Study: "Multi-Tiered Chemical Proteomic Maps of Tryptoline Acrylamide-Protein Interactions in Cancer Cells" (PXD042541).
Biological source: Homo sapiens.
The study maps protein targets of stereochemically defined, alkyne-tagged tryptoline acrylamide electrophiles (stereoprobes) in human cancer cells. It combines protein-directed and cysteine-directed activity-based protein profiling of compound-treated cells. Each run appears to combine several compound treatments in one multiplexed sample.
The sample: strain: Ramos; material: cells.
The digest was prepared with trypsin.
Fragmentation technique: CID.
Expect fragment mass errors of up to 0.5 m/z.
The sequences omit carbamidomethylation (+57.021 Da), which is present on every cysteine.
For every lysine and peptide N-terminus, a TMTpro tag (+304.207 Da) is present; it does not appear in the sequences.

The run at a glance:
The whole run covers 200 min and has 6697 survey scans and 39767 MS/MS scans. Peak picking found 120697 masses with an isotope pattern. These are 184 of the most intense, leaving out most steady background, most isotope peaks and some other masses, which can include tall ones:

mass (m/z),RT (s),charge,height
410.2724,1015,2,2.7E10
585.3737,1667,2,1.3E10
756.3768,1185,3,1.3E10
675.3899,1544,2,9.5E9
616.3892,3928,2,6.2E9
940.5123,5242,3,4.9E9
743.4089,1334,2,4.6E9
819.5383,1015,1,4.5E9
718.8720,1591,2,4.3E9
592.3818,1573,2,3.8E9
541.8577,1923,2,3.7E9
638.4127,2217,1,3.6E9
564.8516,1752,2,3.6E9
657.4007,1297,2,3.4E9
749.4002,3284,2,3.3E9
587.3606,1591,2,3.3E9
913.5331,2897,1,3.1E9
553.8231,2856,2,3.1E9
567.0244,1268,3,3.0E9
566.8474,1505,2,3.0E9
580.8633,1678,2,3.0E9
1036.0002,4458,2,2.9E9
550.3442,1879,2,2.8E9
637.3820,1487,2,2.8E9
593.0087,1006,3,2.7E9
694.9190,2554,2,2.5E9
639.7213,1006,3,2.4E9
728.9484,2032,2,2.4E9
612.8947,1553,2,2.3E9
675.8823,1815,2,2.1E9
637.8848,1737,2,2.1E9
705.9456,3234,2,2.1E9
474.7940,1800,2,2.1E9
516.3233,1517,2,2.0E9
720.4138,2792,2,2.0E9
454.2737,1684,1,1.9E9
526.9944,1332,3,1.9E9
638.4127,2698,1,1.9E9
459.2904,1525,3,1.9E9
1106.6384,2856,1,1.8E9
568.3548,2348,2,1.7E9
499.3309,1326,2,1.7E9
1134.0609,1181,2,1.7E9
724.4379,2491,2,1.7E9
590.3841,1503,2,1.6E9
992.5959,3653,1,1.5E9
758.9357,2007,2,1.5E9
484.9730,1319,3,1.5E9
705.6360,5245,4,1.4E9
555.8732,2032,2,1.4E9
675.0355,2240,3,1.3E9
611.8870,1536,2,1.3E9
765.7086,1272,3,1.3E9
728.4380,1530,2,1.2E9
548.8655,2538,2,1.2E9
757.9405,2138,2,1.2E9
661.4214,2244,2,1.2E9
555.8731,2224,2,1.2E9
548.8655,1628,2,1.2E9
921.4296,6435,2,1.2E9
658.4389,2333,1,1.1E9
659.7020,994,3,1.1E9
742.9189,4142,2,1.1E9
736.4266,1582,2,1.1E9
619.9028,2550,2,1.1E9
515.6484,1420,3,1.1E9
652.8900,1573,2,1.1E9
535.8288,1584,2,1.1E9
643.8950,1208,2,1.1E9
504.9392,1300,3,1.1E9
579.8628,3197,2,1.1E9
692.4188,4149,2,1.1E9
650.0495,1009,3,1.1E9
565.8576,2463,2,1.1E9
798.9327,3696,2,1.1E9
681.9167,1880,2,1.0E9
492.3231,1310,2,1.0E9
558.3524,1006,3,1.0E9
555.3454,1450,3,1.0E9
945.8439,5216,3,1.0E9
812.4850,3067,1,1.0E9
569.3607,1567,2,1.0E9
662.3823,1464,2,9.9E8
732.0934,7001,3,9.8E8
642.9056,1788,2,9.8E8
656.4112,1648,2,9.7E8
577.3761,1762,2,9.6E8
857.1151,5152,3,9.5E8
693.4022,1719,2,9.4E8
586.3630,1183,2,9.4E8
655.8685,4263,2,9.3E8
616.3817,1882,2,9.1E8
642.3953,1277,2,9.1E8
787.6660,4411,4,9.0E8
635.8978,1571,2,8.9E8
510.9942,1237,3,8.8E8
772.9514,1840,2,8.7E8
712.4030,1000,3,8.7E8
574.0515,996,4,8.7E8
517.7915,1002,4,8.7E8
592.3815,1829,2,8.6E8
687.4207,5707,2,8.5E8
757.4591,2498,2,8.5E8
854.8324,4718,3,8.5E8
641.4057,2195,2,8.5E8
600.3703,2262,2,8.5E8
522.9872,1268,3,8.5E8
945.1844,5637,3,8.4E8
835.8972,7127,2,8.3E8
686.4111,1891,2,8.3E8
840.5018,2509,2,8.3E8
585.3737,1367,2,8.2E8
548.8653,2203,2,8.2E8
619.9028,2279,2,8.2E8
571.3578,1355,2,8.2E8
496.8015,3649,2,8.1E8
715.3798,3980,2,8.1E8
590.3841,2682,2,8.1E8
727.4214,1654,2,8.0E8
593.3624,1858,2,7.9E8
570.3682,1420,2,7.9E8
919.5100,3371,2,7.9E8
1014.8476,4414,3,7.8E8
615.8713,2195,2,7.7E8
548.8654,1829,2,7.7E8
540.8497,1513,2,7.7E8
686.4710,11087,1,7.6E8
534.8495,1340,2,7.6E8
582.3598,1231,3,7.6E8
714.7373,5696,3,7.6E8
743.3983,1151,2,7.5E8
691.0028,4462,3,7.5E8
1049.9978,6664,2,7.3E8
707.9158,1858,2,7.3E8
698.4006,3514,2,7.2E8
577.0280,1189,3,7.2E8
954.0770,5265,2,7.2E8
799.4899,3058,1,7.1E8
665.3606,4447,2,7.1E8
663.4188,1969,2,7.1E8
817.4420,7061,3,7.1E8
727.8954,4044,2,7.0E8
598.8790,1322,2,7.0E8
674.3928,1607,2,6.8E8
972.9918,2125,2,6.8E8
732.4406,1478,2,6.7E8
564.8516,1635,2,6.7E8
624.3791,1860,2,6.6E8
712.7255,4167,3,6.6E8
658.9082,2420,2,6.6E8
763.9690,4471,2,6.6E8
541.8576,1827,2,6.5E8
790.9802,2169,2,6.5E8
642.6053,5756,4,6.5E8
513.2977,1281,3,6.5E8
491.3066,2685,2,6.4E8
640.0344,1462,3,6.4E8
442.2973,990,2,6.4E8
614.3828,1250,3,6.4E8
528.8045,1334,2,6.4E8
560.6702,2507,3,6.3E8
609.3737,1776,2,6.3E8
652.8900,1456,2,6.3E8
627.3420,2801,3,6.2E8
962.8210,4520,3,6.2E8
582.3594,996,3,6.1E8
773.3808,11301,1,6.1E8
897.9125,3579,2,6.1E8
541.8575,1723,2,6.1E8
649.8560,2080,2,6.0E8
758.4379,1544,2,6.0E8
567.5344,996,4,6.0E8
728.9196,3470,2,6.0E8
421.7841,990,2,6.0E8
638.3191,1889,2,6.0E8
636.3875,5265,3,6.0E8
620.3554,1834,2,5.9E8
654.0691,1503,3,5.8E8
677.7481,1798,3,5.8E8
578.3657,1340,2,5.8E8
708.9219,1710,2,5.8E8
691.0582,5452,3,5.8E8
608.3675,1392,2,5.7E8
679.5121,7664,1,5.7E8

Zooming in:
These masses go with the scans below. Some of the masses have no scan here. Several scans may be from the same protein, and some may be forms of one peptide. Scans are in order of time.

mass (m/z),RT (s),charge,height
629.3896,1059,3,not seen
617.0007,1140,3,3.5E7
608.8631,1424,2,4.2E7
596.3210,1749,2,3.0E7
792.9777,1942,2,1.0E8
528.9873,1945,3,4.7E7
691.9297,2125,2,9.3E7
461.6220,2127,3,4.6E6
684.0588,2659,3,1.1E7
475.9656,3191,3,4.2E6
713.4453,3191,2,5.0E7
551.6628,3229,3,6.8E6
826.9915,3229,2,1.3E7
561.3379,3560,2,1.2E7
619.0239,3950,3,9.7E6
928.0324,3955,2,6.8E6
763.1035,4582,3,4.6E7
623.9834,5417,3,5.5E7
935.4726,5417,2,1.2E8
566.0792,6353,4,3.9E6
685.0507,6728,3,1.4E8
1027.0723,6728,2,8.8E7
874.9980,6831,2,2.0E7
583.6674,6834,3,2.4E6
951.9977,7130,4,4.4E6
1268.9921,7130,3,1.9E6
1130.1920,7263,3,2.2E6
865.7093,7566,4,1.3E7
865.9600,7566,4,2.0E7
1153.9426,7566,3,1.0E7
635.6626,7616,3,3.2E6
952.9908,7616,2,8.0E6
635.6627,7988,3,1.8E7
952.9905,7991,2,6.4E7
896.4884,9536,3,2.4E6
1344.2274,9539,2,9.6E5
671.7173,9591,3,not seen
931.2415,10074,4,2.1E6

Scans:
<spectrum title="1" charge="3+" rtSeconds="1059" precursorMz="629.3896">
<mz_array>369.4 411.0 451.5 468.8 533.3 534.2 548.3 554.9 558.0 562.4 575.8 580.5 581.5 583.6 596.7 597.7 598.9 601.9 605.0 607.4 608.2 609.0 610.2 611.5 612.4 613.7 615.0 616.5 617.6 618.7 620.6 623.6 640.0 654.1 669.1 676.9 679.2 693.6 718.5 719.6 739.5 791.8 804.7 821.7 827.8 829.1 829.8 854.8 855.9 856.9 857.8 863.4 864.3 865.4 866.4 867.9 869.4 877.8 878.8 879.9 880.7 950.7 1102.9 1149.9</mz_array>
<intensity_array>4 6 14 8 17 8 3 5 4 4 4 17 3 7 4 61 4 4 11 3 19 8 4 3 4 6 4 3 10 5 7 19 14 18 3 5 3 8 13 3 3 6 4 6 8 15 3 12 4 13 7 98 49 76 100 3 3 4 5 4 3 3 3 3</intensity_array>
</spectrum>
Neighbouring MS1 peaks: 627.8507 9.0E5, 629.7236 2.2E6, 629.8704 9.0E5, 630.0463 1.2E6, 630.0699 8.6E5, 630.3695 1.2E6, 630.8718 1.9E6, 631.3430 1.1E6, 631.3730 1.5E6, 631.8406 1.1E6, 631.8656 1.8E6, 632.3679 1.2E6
Peak identities:
451.5 y1
533.3 b4^2
580.5 y2
581.5 y2 13C
597.7 b5^2
623.6 prec-18^3
654.1 b6^2
693.6 y3
718.5 b7^2
821.7 y4
950.7 y5
1149.9 y7
Peptide: KAQEQIEK, probability 99%
From: Erythroid differentiation-related factor 1 (EDRF1, Q3B7T1)

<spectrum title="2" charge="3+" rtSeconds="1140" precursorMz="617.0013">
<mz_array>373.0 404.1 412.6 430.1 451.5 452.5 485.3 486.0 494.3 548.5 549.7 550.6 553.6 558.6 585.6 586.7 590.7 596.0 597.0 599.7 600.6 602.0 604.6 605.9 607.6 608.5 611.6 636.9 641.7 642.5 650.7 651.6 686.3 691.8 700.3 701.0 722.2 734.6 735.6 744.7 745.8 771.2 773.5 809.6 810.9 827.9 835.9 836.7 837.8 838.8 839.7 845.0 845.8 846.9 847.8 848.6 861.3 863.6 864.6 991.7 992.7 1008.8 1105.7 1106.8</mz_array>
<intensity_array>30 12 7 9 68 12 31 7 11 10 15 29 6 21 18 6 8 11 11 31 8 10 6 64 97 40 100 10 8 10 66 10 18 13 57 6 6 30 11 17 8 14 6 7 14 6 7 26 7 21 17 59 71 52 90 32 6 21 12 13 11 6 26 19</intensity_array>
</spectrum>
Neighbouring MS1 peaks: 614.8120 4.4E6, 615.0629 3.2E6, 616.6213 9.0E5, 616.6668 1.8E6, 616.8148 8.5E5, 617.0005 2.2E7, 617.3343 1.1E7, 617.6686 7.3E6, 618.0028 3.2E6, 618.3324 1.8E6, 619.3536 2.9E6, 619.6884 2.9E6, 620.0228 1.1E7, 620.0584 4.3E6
Peak identities:
373.0 y4^2 or y7^3
430.1 y5^2
451.5 y1
452.5 y1 13C
494.3 y6^2
548.5 b2
550.6 y2
553.6 b7^2
558.6 y7^2
607.6 y3
608.5 y3 13C
641.7 b9-18^2
650.7 b9^2
700.3 b10^2
734.6 b4
735.6 b4 13C
744.7 y4 or y10^2
863.6 b5
864.6 b5 13C
991.7 b6
1105.7 b7
1106.8 b7 13C
Peptide: GWGEEQNHGVK, probability 99%
From: Sentrin-specific protease 2 (SENP2, Q9HC62)

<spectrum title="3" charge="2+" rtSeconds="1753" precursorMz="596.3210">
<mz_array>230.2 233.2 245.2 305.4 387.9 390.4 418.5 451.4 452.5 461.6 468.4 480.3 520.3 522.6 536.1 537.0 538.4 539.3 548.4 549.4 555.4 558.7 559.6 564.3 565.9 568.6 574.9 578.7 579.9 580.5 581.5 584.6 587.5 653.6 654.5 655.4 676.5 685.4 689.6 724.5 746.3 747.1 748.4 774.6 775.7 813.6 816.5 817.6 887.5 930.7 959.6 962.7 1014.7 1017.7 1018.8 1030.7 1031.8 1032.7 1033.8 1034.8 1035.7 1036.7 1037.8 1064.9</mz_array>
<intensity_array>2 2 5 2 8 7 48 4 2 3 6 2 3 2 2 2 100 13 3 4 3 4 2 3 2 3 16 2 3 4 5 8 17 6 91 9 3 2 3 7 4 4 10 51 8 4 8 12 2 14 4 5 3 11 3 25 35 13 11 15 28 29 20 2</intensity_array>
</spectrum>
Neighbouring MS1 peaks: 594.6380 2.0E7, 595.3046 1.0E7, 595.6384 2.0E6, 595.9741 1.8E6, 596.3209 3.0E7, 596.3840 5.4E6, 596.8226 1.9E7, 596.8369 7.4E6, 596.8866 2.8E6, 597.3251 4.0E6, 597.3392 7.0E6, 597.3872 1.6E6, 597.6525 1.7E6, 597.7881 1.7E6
Peak identities:
245.2 y2-17
468.4 b1
520.3 y4-18
538.4 y4
539.3 y4 13C
587.5 prec-18^2
654.5 b3
655.4 b3 13C
724.5 y6
817.6 b4
930.7 b5
1017.7 b6
1018.8 b6 13C
Peptide: YADYISR, probability 99%
From: Sentrin-specific protease 2 (SENP2, Q9HC62)

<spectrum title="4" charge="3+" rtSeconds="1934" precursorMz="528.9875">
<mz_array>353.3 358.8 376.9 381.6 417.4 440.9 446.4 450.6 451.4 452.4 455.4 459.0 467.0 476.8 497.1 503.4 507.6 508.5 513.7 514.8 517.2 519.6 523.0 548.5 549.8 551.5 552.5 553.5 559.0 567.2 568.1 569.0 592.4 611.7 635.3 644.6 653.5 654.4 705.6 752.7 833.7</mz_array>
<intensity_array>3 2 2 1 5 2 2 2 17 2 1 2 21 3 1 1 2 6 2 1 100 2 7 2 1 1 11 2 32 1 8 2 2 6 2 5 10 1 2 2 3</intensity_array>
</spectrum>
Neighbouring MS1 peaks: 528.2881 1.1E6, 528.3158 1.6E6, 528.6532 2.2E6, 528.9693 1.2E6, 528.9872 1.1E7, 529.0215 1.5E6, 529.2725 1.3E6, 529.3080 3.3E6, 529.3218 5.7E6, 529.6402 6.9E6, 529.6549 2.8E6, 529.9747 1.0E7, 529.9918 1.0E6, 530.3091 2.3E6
Peak identities:
353.3 b4^2
417.4 b5^2
440.9 y5^2
451.4 y1
452.4 y1 13C
467.0 b6^2
508.5 b7-18^2
517.2 b7^2
552.5 y2
553.5 y2 13C
559.0 b8-18^2
568.1 b8^2
592.4 b3
653.5 y3
654.4 y3 13C
705.6 b4
752.7 y4
Peptide: SEAIQVTTK, probability 99%
From: Dihydroxyacetone phosphate acyltransferase (GNPAT, O15228)

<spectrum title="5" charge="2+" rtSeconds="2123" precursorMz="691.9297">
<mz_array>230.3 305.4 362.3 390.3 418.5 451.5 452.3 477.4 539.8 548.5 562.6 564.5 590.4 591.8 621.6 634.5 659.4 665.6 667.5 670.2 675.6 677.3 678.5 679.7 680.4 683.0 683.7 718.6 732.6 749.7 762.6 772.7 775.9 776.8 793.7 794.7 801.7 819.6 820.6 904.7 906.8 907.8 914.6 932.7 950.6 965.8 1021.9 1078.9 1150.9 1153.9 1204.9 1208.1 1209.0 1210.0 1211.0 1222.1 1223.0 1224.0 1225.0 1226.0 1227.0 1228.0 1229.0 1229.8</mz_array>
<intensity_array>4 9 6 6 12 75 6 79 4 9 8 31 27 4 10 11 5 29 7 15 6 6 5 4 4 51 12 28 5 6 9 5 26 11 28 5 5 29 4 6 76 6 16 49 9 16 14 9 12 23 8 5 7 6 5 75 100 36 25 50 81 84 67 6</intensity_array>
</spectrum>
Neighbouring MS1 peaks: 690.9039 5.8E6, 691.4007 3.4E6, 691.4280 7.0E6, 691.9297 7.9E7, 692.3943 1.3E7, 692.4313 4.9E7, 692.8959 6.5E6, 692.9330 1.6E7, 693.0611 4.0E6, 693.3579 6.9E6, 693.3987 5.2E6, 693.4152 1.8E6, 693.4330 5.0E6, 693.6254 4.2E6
Peak identities:
362.3 b1
451.5 y1
452.3 y1 13C
477.4 b2
562.6 a3
564.5 y2
590.4 b3
665.6 y3
683.0 prec-18^2
718.6 b4
793.7 y4
794.7 y4 13C
801.7 b5-18
819.6 b5
820.6 b5 13C
904.7 a6
906.8 y5
907.8 y5 13C
914.6 b6-18
932.7 b6
1021.9 y6
Peptide: GDIQTLK, probability 98%
From: Sentrin-specific protease 2 (SENP2, Q9HC62)

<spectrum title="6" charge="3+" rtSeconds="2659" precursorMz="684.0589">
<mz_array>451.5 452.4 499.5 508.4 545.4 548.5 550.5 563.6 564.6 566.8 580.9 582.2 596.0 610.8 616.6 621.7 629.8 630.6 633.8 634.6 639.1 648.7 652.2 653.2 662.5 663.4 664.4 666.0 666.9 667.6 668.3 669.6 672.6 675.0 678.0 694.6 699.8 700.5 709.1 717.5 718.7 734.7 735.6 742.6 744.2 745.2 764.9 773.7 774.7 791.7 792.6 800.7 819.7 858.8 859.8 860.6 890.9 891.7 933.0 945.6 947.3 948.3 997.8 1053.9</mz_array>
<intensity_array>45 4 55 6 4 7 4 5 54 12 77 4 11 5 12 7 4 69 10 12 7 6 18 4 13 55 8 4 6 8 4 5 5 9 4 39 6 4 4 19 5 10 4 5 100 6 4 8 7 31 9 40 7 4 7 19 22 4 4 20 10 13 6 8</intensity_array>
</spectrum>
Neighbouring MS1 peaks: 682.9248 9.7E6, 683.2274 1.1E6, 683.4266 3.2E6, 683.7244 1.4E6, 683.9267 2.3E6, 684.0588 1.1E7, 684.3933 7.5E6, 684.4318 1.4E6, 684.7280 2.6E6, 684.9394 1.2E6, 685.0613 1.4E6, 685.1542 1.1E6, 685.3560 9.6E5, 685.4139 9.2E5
Peak identities:
451.5 y1
452.4 y1 13C
499.5 b6^2
564.6 y2
580.9 b7^2
596.0 y7^2
630.6 b8^2
634.6 b3
694.6 b9^2
709.1 y9^2
744.2 b10^2
773.7 y4-18
791.7 y4
792.6 y4 13C
800.7 b11^2
860.6 b5
890.9 y5
891.7 y5 13C
997.8 b6
1053.9 y6
Peptide: SQNPEHYVQVLK, probability 99%
From: Erythroid differentiation-related factor 1 (EDRF1, Q3B7T1)

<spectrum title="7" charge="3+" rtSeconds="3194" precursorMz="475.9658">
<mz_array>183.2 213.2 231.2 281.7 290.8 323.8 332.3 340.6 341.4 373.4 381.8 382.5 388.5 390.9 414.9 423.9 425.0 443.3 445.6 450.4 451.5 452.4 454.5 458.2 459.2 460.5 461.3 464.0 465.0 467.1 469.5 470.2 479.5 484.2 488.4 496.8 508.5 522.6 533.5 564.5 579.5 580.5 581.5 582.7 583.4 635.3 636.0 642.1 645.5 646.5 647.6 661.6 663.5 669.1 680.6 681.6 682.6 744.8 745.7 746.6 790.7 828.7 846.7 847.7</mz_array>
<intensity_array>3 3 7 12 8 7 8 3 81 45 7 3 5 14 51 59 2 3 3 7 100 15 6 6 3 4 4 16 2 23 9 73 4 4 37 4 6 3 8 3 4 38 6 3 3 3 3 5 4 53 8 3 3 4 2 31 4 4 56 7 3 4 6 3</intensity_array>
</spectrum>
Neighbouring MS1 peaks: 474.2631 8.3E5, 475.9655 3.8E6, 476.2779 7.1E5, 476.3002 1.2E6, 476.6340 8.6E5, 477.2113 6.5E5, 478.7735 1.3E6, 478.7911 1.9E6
Peak identities:
332.3 y3-18^2
341.4 y3^2
373.4 b4^2
390.9 y4^2
414.9 b5-18^2
423.9 b5^2
451.5 y1
452.4 y1 13C
470.2 prec-18^3
488.4 b6^2
533.5 b2
580.5 y2
581.5 y2 13C
646.5 b3
647.6 b3 13C
663.5 y3-18
681.6 y3
682.6 y3 13C
745.7 b4
746.6 b4 13C
846.7 b5
847.7 b5 13C
Peptide: DILVTEK, probability 95%
From: Dihydroxyacetone phosphate acyltransferase (GNPAT, O15228)

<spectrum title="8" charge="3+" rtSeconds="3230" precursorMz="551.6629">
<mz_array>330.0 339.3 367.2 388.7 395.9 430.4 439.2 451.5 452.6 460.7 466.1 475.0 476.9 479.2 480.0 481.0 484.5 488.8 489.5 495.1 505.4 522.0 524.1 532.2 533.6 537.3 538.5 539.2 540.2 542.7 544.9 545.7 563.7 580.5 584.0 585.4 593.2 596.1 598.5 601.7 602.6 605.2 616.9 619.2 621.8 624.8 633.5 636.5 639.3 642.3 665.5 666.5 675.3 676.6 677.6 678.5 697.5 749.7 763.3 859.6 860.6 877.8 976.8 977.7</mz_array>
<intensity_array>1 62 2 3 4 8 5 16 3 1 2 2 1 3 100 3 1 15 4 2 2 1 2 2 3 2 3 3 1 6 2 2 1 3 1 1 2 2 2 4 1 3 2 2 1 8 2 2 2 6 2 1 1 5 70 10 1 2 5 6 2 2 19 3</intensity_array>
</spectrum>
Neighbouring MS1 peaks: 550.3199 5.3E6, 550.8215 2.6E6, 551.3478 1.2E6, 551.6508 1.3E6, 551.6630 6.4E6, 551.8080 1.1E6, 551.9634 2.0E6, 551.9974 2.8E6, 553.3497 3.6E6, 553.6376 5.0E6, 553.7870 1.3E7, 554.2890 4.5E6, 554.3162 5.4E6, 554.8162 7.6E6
Peak identities:
339.3 y3^2 or b4^2
395.9 b5^2
430.4 b6-18^2
451.5 y1
452.6 y1 13C
480.0 b7-18^2 or y6-18^2
488.8 y6^2 or b7^2
580.5 y2
677.6 y3 or b4
859.6 b6-18
860.6 b6-18 13C
976.8 y6 or b7
Peptide: SVGELSVPEK, probability 98%
From: Erythroid differentiation-related factor 1 (EDRF1, Q3B7T1)

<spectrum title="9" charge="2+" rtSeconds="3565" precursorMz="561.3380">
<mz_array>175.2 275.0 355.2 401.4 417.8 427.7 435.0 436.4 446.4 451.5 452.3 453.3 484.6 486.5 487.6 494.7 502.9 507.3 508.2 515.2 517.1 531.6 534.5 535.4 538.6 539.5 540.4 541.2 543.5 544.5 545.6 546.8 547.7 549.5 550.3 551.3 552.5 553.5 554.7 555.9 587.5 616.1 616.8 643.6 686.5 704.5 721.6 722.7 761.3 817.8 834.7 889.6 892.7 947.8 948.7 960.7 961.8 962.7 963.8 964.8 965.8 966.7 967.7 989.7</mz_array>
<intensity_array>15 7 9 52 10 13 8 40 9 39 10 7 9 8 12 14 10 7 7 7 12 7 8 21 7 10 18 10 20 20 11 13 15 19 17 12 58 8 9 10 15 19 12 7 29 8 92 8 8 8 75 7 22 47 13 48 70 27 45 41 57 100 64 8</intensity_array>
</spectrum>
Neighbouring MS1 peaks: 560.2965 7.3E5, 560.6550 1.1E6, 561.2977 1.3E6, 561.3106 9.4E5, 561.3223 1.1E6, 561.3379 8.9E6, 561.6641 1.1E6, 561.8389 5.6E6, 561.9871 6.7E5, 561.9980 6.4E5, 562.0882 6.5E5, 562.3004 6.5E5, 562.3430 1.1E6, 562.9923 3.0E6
Peak identities:
175.2 y1
401.4 y3
436.4 b1
535.4 b2
552.5 prec-18^2
587.5 y5
686.5 y6
704.5 b4-17
721.6 b4
722.7 b4 13C
834.7 b5
947.8 b6
948.7 b6 13C
Peptide: MVGELLR, probability 90%
From: Dihydroxyacetone phosphate acyltransferase (GNPAT, O15228)

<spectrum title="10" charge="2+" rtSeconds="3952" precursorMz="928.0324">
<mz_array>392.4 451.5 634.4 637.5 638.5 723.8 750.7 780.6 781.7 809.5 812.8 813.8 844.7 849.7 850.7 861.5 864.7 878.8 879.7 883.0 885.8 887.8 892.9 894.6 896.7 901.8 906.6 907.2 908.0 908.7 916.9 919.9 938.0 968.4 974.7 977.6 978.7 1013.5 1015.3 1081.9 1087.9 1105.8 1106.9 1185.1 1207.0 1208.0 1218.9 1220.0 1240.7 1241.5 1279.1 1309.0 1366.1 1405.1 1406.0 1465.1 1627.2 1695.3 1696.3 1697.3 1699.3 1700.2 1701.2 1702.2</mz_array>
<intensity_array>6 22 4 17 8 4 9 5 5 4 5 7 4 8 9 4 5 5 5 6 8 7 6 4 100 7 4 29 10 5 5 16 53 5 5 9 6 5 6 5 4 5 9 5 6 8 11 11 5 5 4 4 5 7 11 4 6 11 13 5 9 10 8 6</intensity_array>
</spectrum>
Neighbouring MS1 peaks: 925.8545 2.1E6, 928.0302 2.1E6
Peak identities:
392.4 b1
451.5 y1
637.5 y2
638.5 y2 13C
750.7 y3
849.7 b6
878.8 y4
977.6 b7
978.7 b7 13C
1105.8 b8
1207.0 y7
1218.9 b9
Peptide: SVSAAEQQLWK, probability 99%
From: Erythroid differentiation-related factor 1 (EDRF1, Q3B7T1)

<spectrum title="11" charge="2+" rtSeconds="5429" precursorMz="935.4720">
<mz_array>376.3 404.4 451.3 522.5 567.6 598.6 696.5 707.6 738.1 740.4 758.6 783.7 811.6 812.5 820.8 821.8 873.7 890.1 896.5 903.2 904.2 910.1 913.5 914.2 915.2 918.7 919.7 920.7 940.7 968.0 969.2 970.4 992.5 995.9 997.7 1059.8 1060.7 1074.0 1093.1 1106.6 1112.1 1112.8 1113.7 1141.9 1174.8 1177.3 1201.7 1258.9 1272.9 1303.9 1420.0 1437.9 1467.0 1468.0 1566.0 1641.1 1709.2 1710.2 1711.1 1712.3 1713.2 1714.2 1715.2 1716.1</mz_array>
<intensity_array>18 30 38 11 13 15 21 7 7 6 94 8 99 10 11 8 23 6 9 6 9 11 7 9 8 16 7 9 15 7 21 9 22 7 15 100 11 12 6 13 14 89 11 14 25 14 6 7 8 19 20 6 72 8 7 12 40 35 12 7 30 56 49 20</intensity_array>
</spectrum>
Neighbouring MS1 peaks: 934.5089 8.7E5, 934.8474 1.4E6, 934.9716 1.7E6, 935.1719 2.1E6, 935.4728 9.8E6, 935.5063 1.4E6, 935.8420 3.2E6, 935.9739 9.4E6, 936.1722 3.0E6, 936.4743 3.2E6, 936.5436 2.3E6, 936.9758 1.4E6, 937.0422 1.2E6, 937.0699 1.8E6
Peak identities:
376.3 a1
404.4 b1
451.3 y1
567.6 b2
598.6 y2
696.5 b3
740.4 y3-18
758.6 y3
811.6 b4
812.5 b4 13C
873.7 y4
997.7 b5
1059.8 y5
1060.7 y5 13C
1112.8 b6
1113.7 b6 13C
1174.8 y6
1272.9 b7
1303.9 y7
1420.0 b8
1467.0 y8
1468.0 y8 13C
Peptide: VYEDWDCFK, probability 99%
From: Mini-chromosome maintenance complex-binding protein (MCMBP, Q9BTE3)

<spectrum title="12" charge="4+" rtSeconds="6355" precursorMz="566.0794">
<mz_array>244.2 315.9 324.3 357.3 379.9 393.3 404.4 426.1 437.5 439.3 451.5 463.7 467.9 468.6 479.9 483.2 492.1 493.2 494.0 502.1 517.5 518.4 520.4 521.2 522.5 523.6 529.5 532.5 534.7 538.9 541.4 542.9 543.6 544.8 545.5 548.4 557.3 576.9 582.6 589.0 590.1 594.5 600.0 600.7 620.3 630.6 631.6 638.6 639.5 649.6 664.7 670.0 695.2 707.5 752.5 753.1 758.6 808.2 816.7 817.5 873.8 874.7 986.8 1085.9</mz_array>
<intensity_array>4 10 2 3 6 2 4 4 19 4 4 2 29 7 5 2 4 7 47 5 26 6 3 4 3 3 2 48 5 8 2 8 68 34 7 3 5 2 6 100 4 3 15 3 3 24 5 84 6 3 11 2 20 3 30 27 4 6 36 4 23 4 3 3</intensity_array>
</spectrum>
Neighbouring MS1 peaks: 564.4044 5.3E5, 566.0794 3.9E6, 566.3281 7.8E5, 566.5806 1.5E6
Peak identities:
315.9 b3^2
404.4 b1
437.5 b5^2
467.9 y8^2
494.0 b6^2
517.5 b2
518.4 b2 13C
532.5 y9^2
538.9 y14-18^3
543.6 b7^2
544.8 y14^3
589.0 y10^2
600.0 b8^2
630.6 b3
631.6 b3 13C
638.6 y11^2
649.6 y5
664.7 b9^2
695.2 y12^2
752.5 y13^2
758.6 b4
816.7 y14^2
873.8 b5
874.7 b5 13C
986.8 b6
1085.9 b7
Peptide: VLIQDLVLEGDLSHIHR, probability 99%
From: Protection of telomeres protein 1 (POT1, Q9NUX5)

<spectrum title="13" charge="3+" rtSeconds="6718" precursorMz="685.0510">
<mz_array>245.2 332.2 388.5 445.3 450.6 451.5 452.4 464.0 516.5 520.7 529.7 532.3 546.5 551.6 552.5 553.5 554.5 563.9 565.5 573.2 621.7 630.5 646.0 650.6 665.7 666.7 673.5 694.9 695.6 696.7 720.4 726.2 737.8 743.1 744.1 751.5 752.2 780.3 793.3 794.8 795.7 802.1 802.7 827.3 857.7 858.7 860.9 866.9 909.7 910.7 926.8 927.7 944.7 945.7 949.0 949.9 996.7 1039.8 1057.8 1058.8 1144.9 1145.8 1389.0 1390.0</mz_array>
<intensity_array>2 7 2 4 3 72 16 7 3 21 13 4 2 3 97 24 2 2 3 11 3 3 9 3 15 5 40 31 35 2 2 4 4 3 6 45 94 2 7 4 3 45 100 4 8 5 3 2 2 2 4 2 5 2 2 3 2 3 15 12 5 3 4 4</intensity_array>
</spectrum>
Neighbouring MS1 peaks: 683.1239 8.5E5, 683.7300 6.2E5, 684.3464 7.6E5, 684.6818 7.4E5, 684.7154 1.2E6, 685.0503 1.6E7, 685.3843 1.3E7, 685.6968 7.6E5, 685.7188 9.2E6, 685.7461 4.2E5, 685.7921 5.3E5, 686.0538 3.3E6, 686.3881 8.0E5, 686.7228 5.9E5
Peak identities:
451.5 y1
520.7 b6-18^2
529.7 b6^2
552.5 y2
553.5 y2 13C
565.5 b2
573.2 b7^2
630.5 b8^2
665.7 y3
694.9 b9^2
751.5 b10^2
794.8 y4
857.7 b4
858.7 b4 13C
909.7 y5
926.8 b5-18
927.7 b5-18 13C
944.7 b5
945.7 b5 13C
996.7 y6
1039.8 b6-18
1057.8 b6
1058.8 b6 13C
1144.9 b7
1145.8 b7 13C
1389.0 b9
1390.0 b9 13C
Peptide: FLEYSISDEITK, probability 99%
From: Mini-chromosome maintenance complex-binding protein (MCMBP, Q9BTE3)

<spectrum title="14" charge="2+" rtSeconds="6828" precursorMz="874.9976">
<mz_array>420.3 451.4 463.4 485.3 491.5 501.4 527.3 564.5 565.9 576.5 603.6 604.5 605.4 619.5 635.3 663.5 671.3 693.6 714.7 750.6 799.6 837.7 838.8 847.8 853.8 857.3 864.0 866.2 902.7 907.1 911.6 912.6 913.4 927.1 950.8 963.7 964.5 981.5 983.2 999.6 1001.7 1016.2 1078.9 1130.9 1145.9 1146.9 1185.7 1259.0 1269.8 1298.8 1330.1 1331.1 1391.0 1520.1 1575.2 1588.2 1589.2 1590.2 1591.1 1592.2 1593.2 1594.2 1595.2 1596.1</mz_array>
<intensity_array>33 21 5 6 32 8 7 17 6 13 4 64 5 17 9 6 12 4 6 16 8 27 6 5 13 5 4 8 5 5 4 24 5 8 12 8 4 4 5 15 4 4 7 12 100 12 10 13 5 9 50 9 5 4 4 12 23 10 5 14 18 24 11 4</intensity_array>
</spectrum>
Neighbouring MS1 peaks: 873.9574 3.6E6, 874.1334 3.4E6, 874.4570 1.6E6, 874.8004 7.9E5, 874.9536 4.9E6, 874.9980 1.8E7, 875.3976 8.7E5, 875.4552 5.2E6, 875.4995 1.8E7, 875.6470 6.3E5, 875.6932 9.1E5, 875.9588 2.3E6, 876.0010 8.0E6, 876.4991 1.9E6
Peak identities:
420.3 b1
463.4 a2
491.5 b2
564.5 y10-18^2
576.5 a3
604.5 b3
605.4 b3 13C
619.5 y5
847.8 y7
866.2 prec-18^2
902.7 b6
1001.7 b7
1130.9 b8
1145.9 y10
1146.9 y10 13C
1259.0 y11
1330.1 y12
1331.1 y12 13C
1391.0 b10
1575.2 b12
Peptide: DALPSNVEFLLAR, probability 99%
From: F-box only protein 46 (FBXO46, Q6PJ61)

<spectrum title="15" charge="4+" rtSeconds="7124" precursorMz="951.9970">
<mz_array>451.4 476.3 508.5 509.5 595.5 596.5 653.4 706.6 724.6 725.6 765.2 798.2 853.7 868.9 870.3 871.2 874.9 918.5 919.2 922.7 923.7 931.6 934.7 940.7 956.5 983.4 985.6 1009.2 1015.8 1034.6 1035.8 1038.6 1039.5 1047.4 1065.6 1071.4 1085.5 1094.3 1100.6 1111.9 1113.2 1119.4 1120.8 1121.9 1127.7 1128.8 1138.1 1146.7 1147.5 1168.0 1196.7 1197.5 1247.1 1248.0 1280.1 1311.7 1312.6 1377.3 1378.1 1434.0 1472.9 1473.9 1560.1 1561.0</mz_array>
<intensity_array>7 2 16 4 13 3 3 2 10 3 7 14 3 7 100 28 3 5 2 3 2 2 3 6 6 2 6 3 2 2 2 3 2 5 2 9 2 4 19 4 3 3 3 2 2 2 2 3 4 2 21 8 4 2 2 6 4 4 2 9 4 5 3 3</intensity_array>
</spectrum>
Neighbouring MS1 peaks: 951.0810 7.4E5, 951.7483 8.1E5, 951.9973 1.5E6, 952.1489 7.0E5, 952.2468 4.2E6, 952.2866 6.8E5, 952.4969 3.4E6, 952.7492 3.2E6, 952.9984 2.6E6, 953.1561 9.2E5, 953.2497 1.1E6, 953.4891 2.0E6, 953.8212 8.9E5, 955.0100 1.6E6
Peak identities:
451.4 y1
476.3 b2
508.5 y2
509.5 y2 13C
595.5 y3
596.5 y3 13C
706.6 y4-18
724.6 y4
725.6 y4 13C
853.7 y5
870.3 b10^2
940.7 y6
985.6 y15^2
1047.4 b13^2
1120.8 b8
1121.9 b8 13C
1146.7 b15^2
Peptide: GNPESSLMWKPQEQAVTEMISEESGK, probability 99%
From: Sentrin-specific protease 2 (SENP2, Q9HC62)

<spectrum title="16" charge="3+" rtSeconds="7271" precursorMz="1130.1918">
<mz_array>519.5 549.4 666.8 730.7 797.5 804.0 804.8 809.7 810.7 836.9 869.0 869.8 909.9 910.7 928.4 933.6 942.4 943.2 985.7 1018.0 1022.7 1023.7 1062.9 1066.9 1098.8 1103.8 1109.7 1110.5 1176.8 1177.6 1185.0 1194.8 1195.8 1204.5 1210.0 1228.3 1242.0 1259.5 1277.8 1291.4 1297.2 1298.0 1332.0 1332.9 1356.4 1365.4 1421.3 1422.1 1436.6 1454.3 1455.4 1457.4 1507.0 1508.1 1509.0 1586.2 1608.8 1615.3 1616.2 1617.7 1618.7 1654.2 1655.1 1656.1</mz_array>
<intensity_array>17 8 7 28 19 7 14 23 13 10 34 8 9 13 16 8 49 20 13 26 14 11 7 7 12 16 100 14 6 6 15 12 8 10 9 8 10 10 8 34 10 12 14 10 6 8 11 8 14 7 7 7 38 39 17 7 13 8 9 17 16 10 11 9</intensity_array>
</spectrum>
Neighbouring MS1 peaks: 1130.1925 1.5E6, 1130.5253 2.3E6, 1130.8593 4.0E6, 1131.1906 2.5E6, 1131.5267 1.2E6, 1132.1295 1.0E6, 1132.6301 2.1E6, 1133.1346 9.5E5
Peak identities:
519.5 b2
549.4 y5
666.8 b8^2
730.7 b9^2
797.5 b4
804.0 b10^2
809.7 y7
810.7 y7 13C
942.4 b12^2
1022.7 y9
1023.7 y9 13C
1176.8 b7-18
1194.8 b7
1195.8 b7 13C
1332.0 b8
1332.9 b8 13C
1507.0 y13
1508.1 y13 13C
1654.2 y14
1655.1 y14 13C
Peptide: VDYDFSYHQM[+15.9949]EFPCNINVFITSEGR, probability 90%
From: Mini-chromosome maintenance complex-binding protein (MCMBP, Q9BTE3)

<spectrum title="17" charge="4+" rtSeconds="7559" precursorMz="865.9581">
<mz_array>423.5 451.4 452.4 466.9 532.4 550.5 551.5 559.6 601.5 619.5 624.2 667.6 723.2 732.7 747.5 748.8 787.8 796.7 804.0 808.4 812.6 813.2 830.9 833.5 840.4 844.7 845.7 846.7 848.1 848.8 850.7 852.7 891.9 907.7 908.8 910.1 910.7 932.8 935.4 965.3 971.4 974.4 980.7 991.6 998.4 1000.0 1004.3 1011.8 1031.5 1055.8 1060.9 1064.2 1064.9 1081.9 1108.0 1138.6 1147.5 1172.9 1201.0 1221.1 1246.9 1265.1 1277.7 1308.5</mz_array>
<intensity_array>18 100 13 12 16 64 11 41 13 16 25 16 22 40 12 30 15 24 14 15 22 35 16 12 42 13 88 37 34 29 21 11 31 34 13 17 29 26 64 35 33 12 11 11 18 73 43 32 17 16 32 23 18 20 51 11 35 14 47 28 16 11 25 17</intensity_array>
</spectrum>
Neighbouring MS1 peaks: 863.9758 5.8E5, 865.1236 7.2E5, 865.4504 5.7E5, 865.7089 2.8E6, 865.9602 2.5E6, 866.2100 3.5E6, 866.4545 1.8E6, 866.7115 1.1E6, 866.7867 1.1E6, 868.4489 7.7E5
Peak identities:
451.4 y1
452.4 y1 13C
532.4 b3 or y2-18
550.5 y2
551.5 y2 13C
601.5 b4-18
619.5 b4
732.7 b5
812.6 y13^2
840.4 b14^2
845.7 b6
846.7 b6 13C
848.1 y14^2
850.7 y5
891.9 y15^2
907.7 y6
908.8 y6 13C
910.7 b16-18^2
932.8 b7
935.4 y16^2
1064.2 y18^2
1108.0 y19^2
1147.5 b21^2
1201.0 y21^2
Peptide: GGLSLLSQ[+0.9840]GESEESSAQGSALFLGGNEVK, probability 45% or GGLSLLSQGESEESSAQ[+0.9840]GSALFLGGNEVK, probability 30% or other, probability 25%
The fragments leave the site open.
From: Erythroid differentiation-related factor 1 (EDRF1, Q3B7T1), if the peptide is right

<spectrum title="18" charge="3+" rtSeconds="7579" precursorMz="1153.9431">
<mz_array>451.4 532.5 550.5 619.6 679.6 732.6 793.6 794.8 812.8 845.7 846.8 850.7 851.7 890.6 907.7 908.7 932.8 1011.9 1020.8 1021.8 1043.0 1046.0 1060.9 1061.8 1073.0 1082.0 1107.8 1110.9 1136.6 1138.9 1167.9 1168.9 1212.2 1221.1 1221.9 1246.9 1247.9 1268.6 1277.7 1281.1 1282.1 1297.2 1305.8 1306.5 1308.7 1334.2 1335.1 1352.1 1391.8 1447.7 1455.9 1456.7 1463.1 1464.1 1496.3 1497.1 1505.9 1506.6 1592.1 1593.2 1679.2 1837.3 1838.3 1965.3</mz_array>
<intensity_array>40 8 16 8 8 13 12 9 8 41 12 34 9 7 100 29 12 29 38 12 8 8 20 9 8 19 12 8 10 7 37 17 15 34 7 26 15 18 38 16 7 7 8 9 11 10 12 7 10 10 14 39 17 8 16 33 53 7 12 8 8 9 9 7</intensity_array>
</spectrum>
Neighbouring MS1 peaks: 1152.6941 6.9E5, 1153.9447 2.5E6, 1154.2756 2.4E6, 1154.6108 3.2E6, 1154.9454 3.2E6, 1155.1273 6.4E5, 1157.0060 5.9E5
Peak identities:
451.4 y1
532.5 b3
550.5 y2
619.6 b4
679.6 y3
732.6 b5
793.6 y4
812.8 y13^2
845.7 b6
846.8 b6 13C
850.7 y5
851.7 y5 13C
890.6 y6-17
907.7 y6
908.7 y6 13C
932.8 b7
1011.9 b18^2
1020.8 y7
1021.8 y7 13C
1060.9 b8
1061.8 b8 13C
1082.0 b20-18^2
1107.8 y19^2
1167.9 y8
1168.9 y8 13C
1221.1 b22^2
1246.9 b10
1247.9 b10 13C
1268.6 b23-18^2
1281.1 y9
1282.1 y9 13C
1305.8 b24^2
1352.1 y10
1455.9 b27^2 or y26-18^2
1463.1 b12
1464.1 b12 13C
1592.1 b13
1593.2 b13 13C
1679.2 b14
1965.3 b17
Peptide: GGLSLLSQGESEESSAQGSALFLGGNEVK, probability 99%
From: Erythroid differentiation-related factor 1 (EDRF1, Q3B7T1)

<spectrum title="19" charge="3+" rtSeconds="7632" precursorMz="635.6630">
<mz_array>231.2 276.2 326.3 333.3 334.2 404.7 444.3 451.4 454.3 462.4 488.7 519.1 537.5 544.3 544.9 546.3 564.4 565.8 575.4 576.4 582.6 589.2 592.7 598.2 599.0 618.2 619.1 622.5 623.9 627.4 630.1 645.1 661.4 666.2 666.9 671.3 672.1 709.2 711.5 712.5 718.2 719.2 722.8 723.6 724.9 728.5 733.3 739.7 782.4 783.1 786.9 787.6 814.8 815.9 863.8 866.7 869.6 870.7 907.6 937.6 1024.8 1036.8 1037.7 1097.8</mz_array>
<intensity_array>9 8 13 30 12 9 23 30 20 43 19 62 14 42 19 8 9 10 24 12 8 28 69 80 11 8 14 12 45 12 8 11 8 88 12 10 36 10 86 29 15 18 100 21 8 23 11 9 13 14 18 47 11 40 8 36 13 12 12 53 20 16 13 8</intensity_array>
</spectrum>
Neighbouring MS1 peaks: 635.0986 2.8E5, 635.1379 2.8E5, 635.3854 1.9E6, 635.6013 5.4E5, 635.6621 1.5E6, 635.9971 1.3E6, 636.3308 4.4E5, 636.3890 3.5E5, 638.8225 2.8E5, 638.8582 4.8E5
Peak identities:
276.2 y2
333.3 y3
444.3 y4-18
462.4 y4
519.1 b7^2
575.4 y5
576.4 y5 13C
592.7 b8^2
598.2 y10^2
630.1 prec-18^3
666.2 b9^2
711.5 b4
712.5 b4 13C
722.8 b10^2
786.9 b11^2
815.9 b12^2
869.6 y7
907.6 b6
1097.8 y9
Peptide: N[+0.9840]GYAPVEFFLEGTR, probability 95%
From: Dihydroxyacetone phosphate acyltransferase (GNPAT, O15228)

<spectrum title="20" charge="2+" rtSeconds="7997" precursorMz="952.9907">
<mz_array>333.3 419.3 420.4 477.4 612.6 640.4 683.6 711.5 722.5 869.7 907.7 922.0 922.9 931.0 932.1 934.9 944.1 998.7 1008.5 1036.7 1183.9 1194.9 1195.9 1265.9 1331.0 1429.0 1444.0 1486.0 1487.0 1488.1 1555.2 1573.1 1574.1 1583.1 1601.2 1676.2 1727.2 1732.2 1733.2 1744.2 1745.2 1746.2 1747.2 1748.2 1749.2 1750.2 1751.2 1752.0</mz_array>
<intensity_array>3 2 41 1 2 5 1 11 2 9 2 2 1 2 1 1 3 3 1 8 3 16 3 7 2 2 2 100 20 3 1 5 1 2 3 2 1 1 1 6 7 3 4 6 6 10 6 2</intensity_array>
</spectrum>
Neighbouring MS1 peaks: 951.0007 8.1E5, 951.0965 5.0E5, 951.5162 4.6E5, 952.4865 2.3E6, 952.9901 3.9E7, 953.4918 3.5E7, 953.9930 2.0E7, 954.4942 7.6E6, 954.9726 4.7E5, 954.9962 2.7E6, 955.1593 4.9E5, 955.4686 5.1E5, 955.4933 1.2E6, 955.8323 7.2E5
The same neutral mass as scan 19, in a different charge state, but 6 min later. The peaks in common include scan 19's b4, b6, y3 and y7.
Peak identities:
333.3 y3
420.4 b1
612.6 a3
640.4 b3
711.5 b4
722.5 y6
869.7 y7
907.7 b6
944.1 prec-18^2
998.7 y8
1036.7 b7
1183.9 b8
1194.9 y10
1195.9 y10 13C
1265.9 y11
1331.0 b9
1429.0 y12
1444.0 b10
1486.0 y13
1487.0 y13 13C
1573.1 b11
1574.1 b11 13C
Peptide: N[+0.9840]GYAPVEFFLEGTR, probability 95%
From: Dihydroxyacetone phosphate acyltransferase (GNPAT, O15228)

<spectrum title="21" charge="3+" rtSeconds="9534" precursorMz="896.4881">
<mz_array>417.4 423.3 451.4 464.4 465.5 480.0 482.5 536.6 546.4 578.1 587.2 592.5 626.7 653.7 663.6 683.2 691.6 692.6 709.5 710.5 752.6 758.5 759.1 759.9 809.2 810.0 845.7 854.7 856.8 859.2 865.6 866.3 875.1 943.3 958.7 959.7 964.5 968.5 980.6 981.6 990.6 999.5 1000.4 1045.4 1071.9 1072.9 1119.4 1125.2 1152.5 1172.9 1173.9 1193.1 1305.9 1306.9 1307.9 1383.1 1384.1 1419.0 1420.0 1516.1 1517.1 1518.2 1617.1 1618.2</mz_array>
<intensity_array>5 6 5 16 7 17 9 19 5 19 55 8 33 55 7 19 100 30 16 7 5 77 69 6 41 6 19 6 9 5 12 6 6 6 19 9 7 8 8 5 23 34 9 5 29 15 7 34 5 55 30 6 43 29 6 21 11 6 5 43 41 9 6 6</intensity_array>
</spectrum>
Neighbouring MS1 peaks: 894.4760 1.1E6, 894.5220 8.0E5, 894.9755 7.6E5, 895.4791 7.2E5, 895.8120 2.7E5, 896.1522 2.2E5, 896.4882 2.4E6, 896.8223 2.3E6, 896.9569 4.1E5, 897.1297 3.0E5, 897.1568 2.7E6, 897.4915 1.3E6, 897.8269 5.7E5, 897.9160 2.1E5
Peak identities:
417.4 y3
480.0 b7^2
536.6 b8^2
546.4 y4
587.2 b9^2
592.5 b3
653.7 y11^2
663.6 a4
683.2 b11-18^2
691.6 b4
692.6 b4 13C
709.5 y5
710.5 y5 13C
758.5 y13^2
809.2 y14^2
845.7 b6
854.7 b14^2
856.8 y15-18^2
865.6 y7
958.7 b7
959.7 b7 13C
980.6 y8
981.6 y8 13C
999.5 y18^2
1071.9 b8 or b18^2
1172.9 b9
1173.9 b9 13C
1193.1 b20^2
1305.9 y11
1306.9 y11 13C
1383.1 b11
1384.1 b11 13C
1419.0 y12
1420.0 y12 13C
1516.1 y13
1517.1 y13 13C
1617.1 y14
1618.2 y14 13C
Peptide: ETGVPGLLTPLPDLDGVYELER, probability 99%
From: 2-(3-amino-3-carboxypropyl)histidine synthase subunit 2 (DPH2, Q9BQC3)

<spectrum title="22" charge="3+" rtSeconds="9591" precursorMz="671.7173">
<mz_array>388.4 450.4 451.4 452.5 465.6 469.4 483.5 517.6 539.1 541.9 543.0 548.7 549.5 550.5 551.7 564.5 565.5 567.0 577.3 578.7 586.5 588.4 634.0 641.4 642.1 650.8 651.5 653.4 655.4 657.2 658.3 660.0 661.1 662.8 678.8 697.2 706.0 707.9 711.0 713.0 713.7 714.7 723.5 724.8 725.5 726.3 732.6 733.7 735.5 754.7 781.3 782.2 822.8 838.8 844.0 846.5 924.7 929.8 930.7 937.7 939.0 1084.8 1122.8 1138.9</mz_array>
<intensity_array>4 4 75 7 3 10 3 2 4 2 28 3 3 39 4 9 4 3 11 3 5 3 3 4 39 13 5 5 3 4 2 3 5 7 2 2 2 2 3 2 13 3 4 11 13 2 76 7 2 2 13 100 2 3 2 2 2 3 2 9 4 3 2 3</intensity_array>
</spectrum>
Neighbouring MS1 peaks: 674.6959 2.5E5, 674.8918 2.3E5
Peak identities:
451.4 y1
452.5 y1 13C
469.4 b5^2
539.1 y6^2
543.0 b6^2
550.5 y2
551.7 y2 13C
564.5 b2-17
565.5 b2-17 13C
577.3 b7-18^2
588.4 y7^2
642.1 b8-18^2
650.8 b8^2
713.7 y3
714.7 y3 13C
732.6 b9^2
782.2 b10^2
929.8 y5
930.7 y5 13C
937.7 b5
1084.8 b6
Peptide: LYWAVFSEYVK, probability 99%
From: Dihydroxyacetone phosphate acyltransferase (GNPAT, O15228)

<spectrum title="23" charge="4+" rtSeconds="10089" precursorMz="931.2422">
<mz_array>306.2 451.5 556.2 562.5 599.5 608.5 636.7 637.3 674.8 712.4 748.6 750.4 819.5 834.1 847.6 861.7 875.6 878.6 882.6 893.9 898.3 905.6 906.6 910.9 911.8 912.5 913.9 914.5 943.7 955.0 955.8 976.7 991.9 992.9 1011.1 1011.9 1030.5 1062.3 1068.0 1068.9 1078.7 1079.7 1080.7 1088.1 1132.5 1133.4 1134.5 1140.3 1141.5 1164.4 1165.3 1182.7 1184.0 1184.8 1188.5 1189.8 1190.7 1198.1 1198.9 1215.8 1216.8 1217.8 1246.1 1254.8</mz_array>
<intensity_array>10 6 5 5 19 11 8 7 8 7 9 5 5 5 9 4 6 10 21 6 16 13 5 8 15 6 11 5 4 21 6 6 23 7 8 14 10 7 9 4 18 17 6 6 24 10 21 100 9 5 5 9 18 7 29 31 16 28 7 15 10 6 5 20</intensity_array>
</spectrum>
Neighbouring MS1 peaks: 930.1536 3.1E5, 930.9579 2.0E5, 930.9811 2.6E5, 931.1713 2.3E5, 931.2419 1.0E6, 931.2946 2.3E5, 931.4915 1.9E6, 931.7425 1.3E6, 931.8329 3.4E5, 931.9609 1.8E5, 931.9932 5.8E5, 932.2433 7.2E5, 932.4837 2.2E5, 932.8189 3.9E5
Peak identities:
306.2 y2
636.7 y5
748.6 b5
750.4 y6
847.6 b6
878.6 y7
882.6 b18^3
898.3 b11^2
955.0 b12^2
976.7 b7
991.9 b21^3 or y8
1011.1 b13^2
1068.0 b14^2
1078.7 y9
1132.5 b15^2
1198.1 b16^2
1215.8 y10
Peptide: EAATAVEQEKEILLEMIHSIQNSQDMR, probability 99%
From: BAG family molecular chaperone regulator 2 (BAG2, O95816)

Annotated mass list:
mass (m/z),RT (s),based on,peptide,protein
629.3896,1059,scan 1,KAQEQIEK,EDRF1
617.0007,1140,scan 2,GWGEEQNHGVK,SENP2
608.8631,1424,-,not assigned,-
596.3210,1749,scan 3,YADYISR,SENP2
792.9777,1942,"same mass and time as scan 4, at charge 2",SEAIQVTTK,GNPAT
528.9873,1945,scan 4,SEAIQVTTK,GNPAT
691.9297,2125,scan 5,GDIQTLK,SENP2
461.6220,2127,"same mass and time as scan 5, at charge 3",GDIQTLK,SENP2
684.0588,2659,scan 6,SQNPEHYVQVLK,EDRF1
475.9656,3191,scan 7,DILVTEK,GNPAT
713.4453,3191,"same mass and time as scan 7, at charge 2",DILVTEK,GNPAT
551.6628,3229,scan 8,SVGELSVPEK,EDRF1
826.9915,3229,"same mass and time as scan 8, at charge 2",SVGELSVPEK,EDRF1
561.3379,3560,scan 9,MVGELLR,GNPAT
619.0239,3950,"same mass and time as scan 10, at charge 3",SVSAAEQQLWK,EDRF1
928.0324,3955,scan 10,SVSAAEQQLWK,EDRF1
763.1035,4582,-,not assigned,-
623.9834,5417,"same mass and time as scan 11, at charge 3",VYEDWDCFK,MCMBP
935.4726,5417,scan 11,VYEDWDCFK,MCMBP
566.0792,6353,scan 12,VLIQDLVLEGDLSHIHR,POT1
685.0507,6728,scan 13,FLEYSISDEITK,MCMBP
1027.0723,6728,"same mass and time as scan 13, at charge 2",FLEYSISDEITK,MCMBP
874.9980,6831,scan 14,DALPSNVEFLLAR,FBXO46
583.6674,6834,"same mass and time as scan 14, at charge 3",DALPSNVEFLLAR,FBXO46
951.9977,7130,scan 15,GNPESSLMWKPQEQAVTEMISEESGK,SENP2
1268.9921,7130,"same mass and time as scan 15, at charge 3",GNPESSLMWKPQEQAVTEMISEESGK,SENP2
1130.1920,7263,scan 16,VDYDFSYHQM[+15.9949]EFPCNINVFITSEGR,MCMBP
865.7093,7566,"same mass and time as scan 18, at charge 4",GGLSLLSQGESEESSAQGSALFLGGNEVK,EDRF1
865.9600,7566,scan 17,GGLSLLSQ[+0.9840]GESEESSAQGSALFLGGNEVK (only a guess),"EDRF1, if the peptide is right"
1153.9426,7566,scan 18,GGLSLLSQGESEESSAQGSALFLGGNEVK,EDRF1
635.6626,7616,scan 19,N[+0.9840]GYAPVEFFLEGTR,GNPAT
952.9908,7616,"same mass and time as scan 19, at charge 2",N[+0.9840]GYAPVEFFLEGTR,GNPAT
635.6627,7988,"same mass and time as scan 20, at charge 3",N[+0.9840]GYAPVEFFLEGTR,GNPAT
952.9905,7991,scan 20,N[+0.9840]GYAPVEFFLEGTR,GNPAT
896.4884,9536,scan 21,ETGVPGLLTPLPDLDGVYELER,DPH2
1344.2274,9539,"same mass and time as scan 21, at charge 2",ETGVPGLLTPLPDLDGVYELER,DPH2
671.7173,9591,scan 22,LYWAVFSEYVK,GNPAT
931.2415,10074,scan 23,EAATAVEQEKEILLEMIHSIQNSQDMR,BAG2

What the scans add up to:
- Scans 1, 6, 8, 10 and 18: 5 peptides of Erythroid differentiation-related factor 1 (EDRF1, Q3B7T1). These scans cover residues 20-48, 569-578, 827-838, 867-877 and 987-994 of its 1238 residues. Scan 17 may belong here too.
- Scans 2, 3, 5 and 15: 4 peptides of Sentrin-specific protease 2 (SENP2, Q9HC62). These scans cover residues 170-195, 254-264, 400-406 and 555-561 of its 589 residues.
- Scans 4, 7, 9, 19, 20 and 22: 5 peptides of Dihydroxyacetone phosphate acyltransferase (GNPAT, O15228). These scans cover residues 196-202, 218-228, 233-246 and 546-561 of its 680 residues.
- Scans 11, 13 and 16: 3 peptides of Mini-chromosome maintenance complex-binding protein (MCMBP, Q9BTE3). These scans cover residues 243-251, 488-512 and 560-571 of its 642 residues.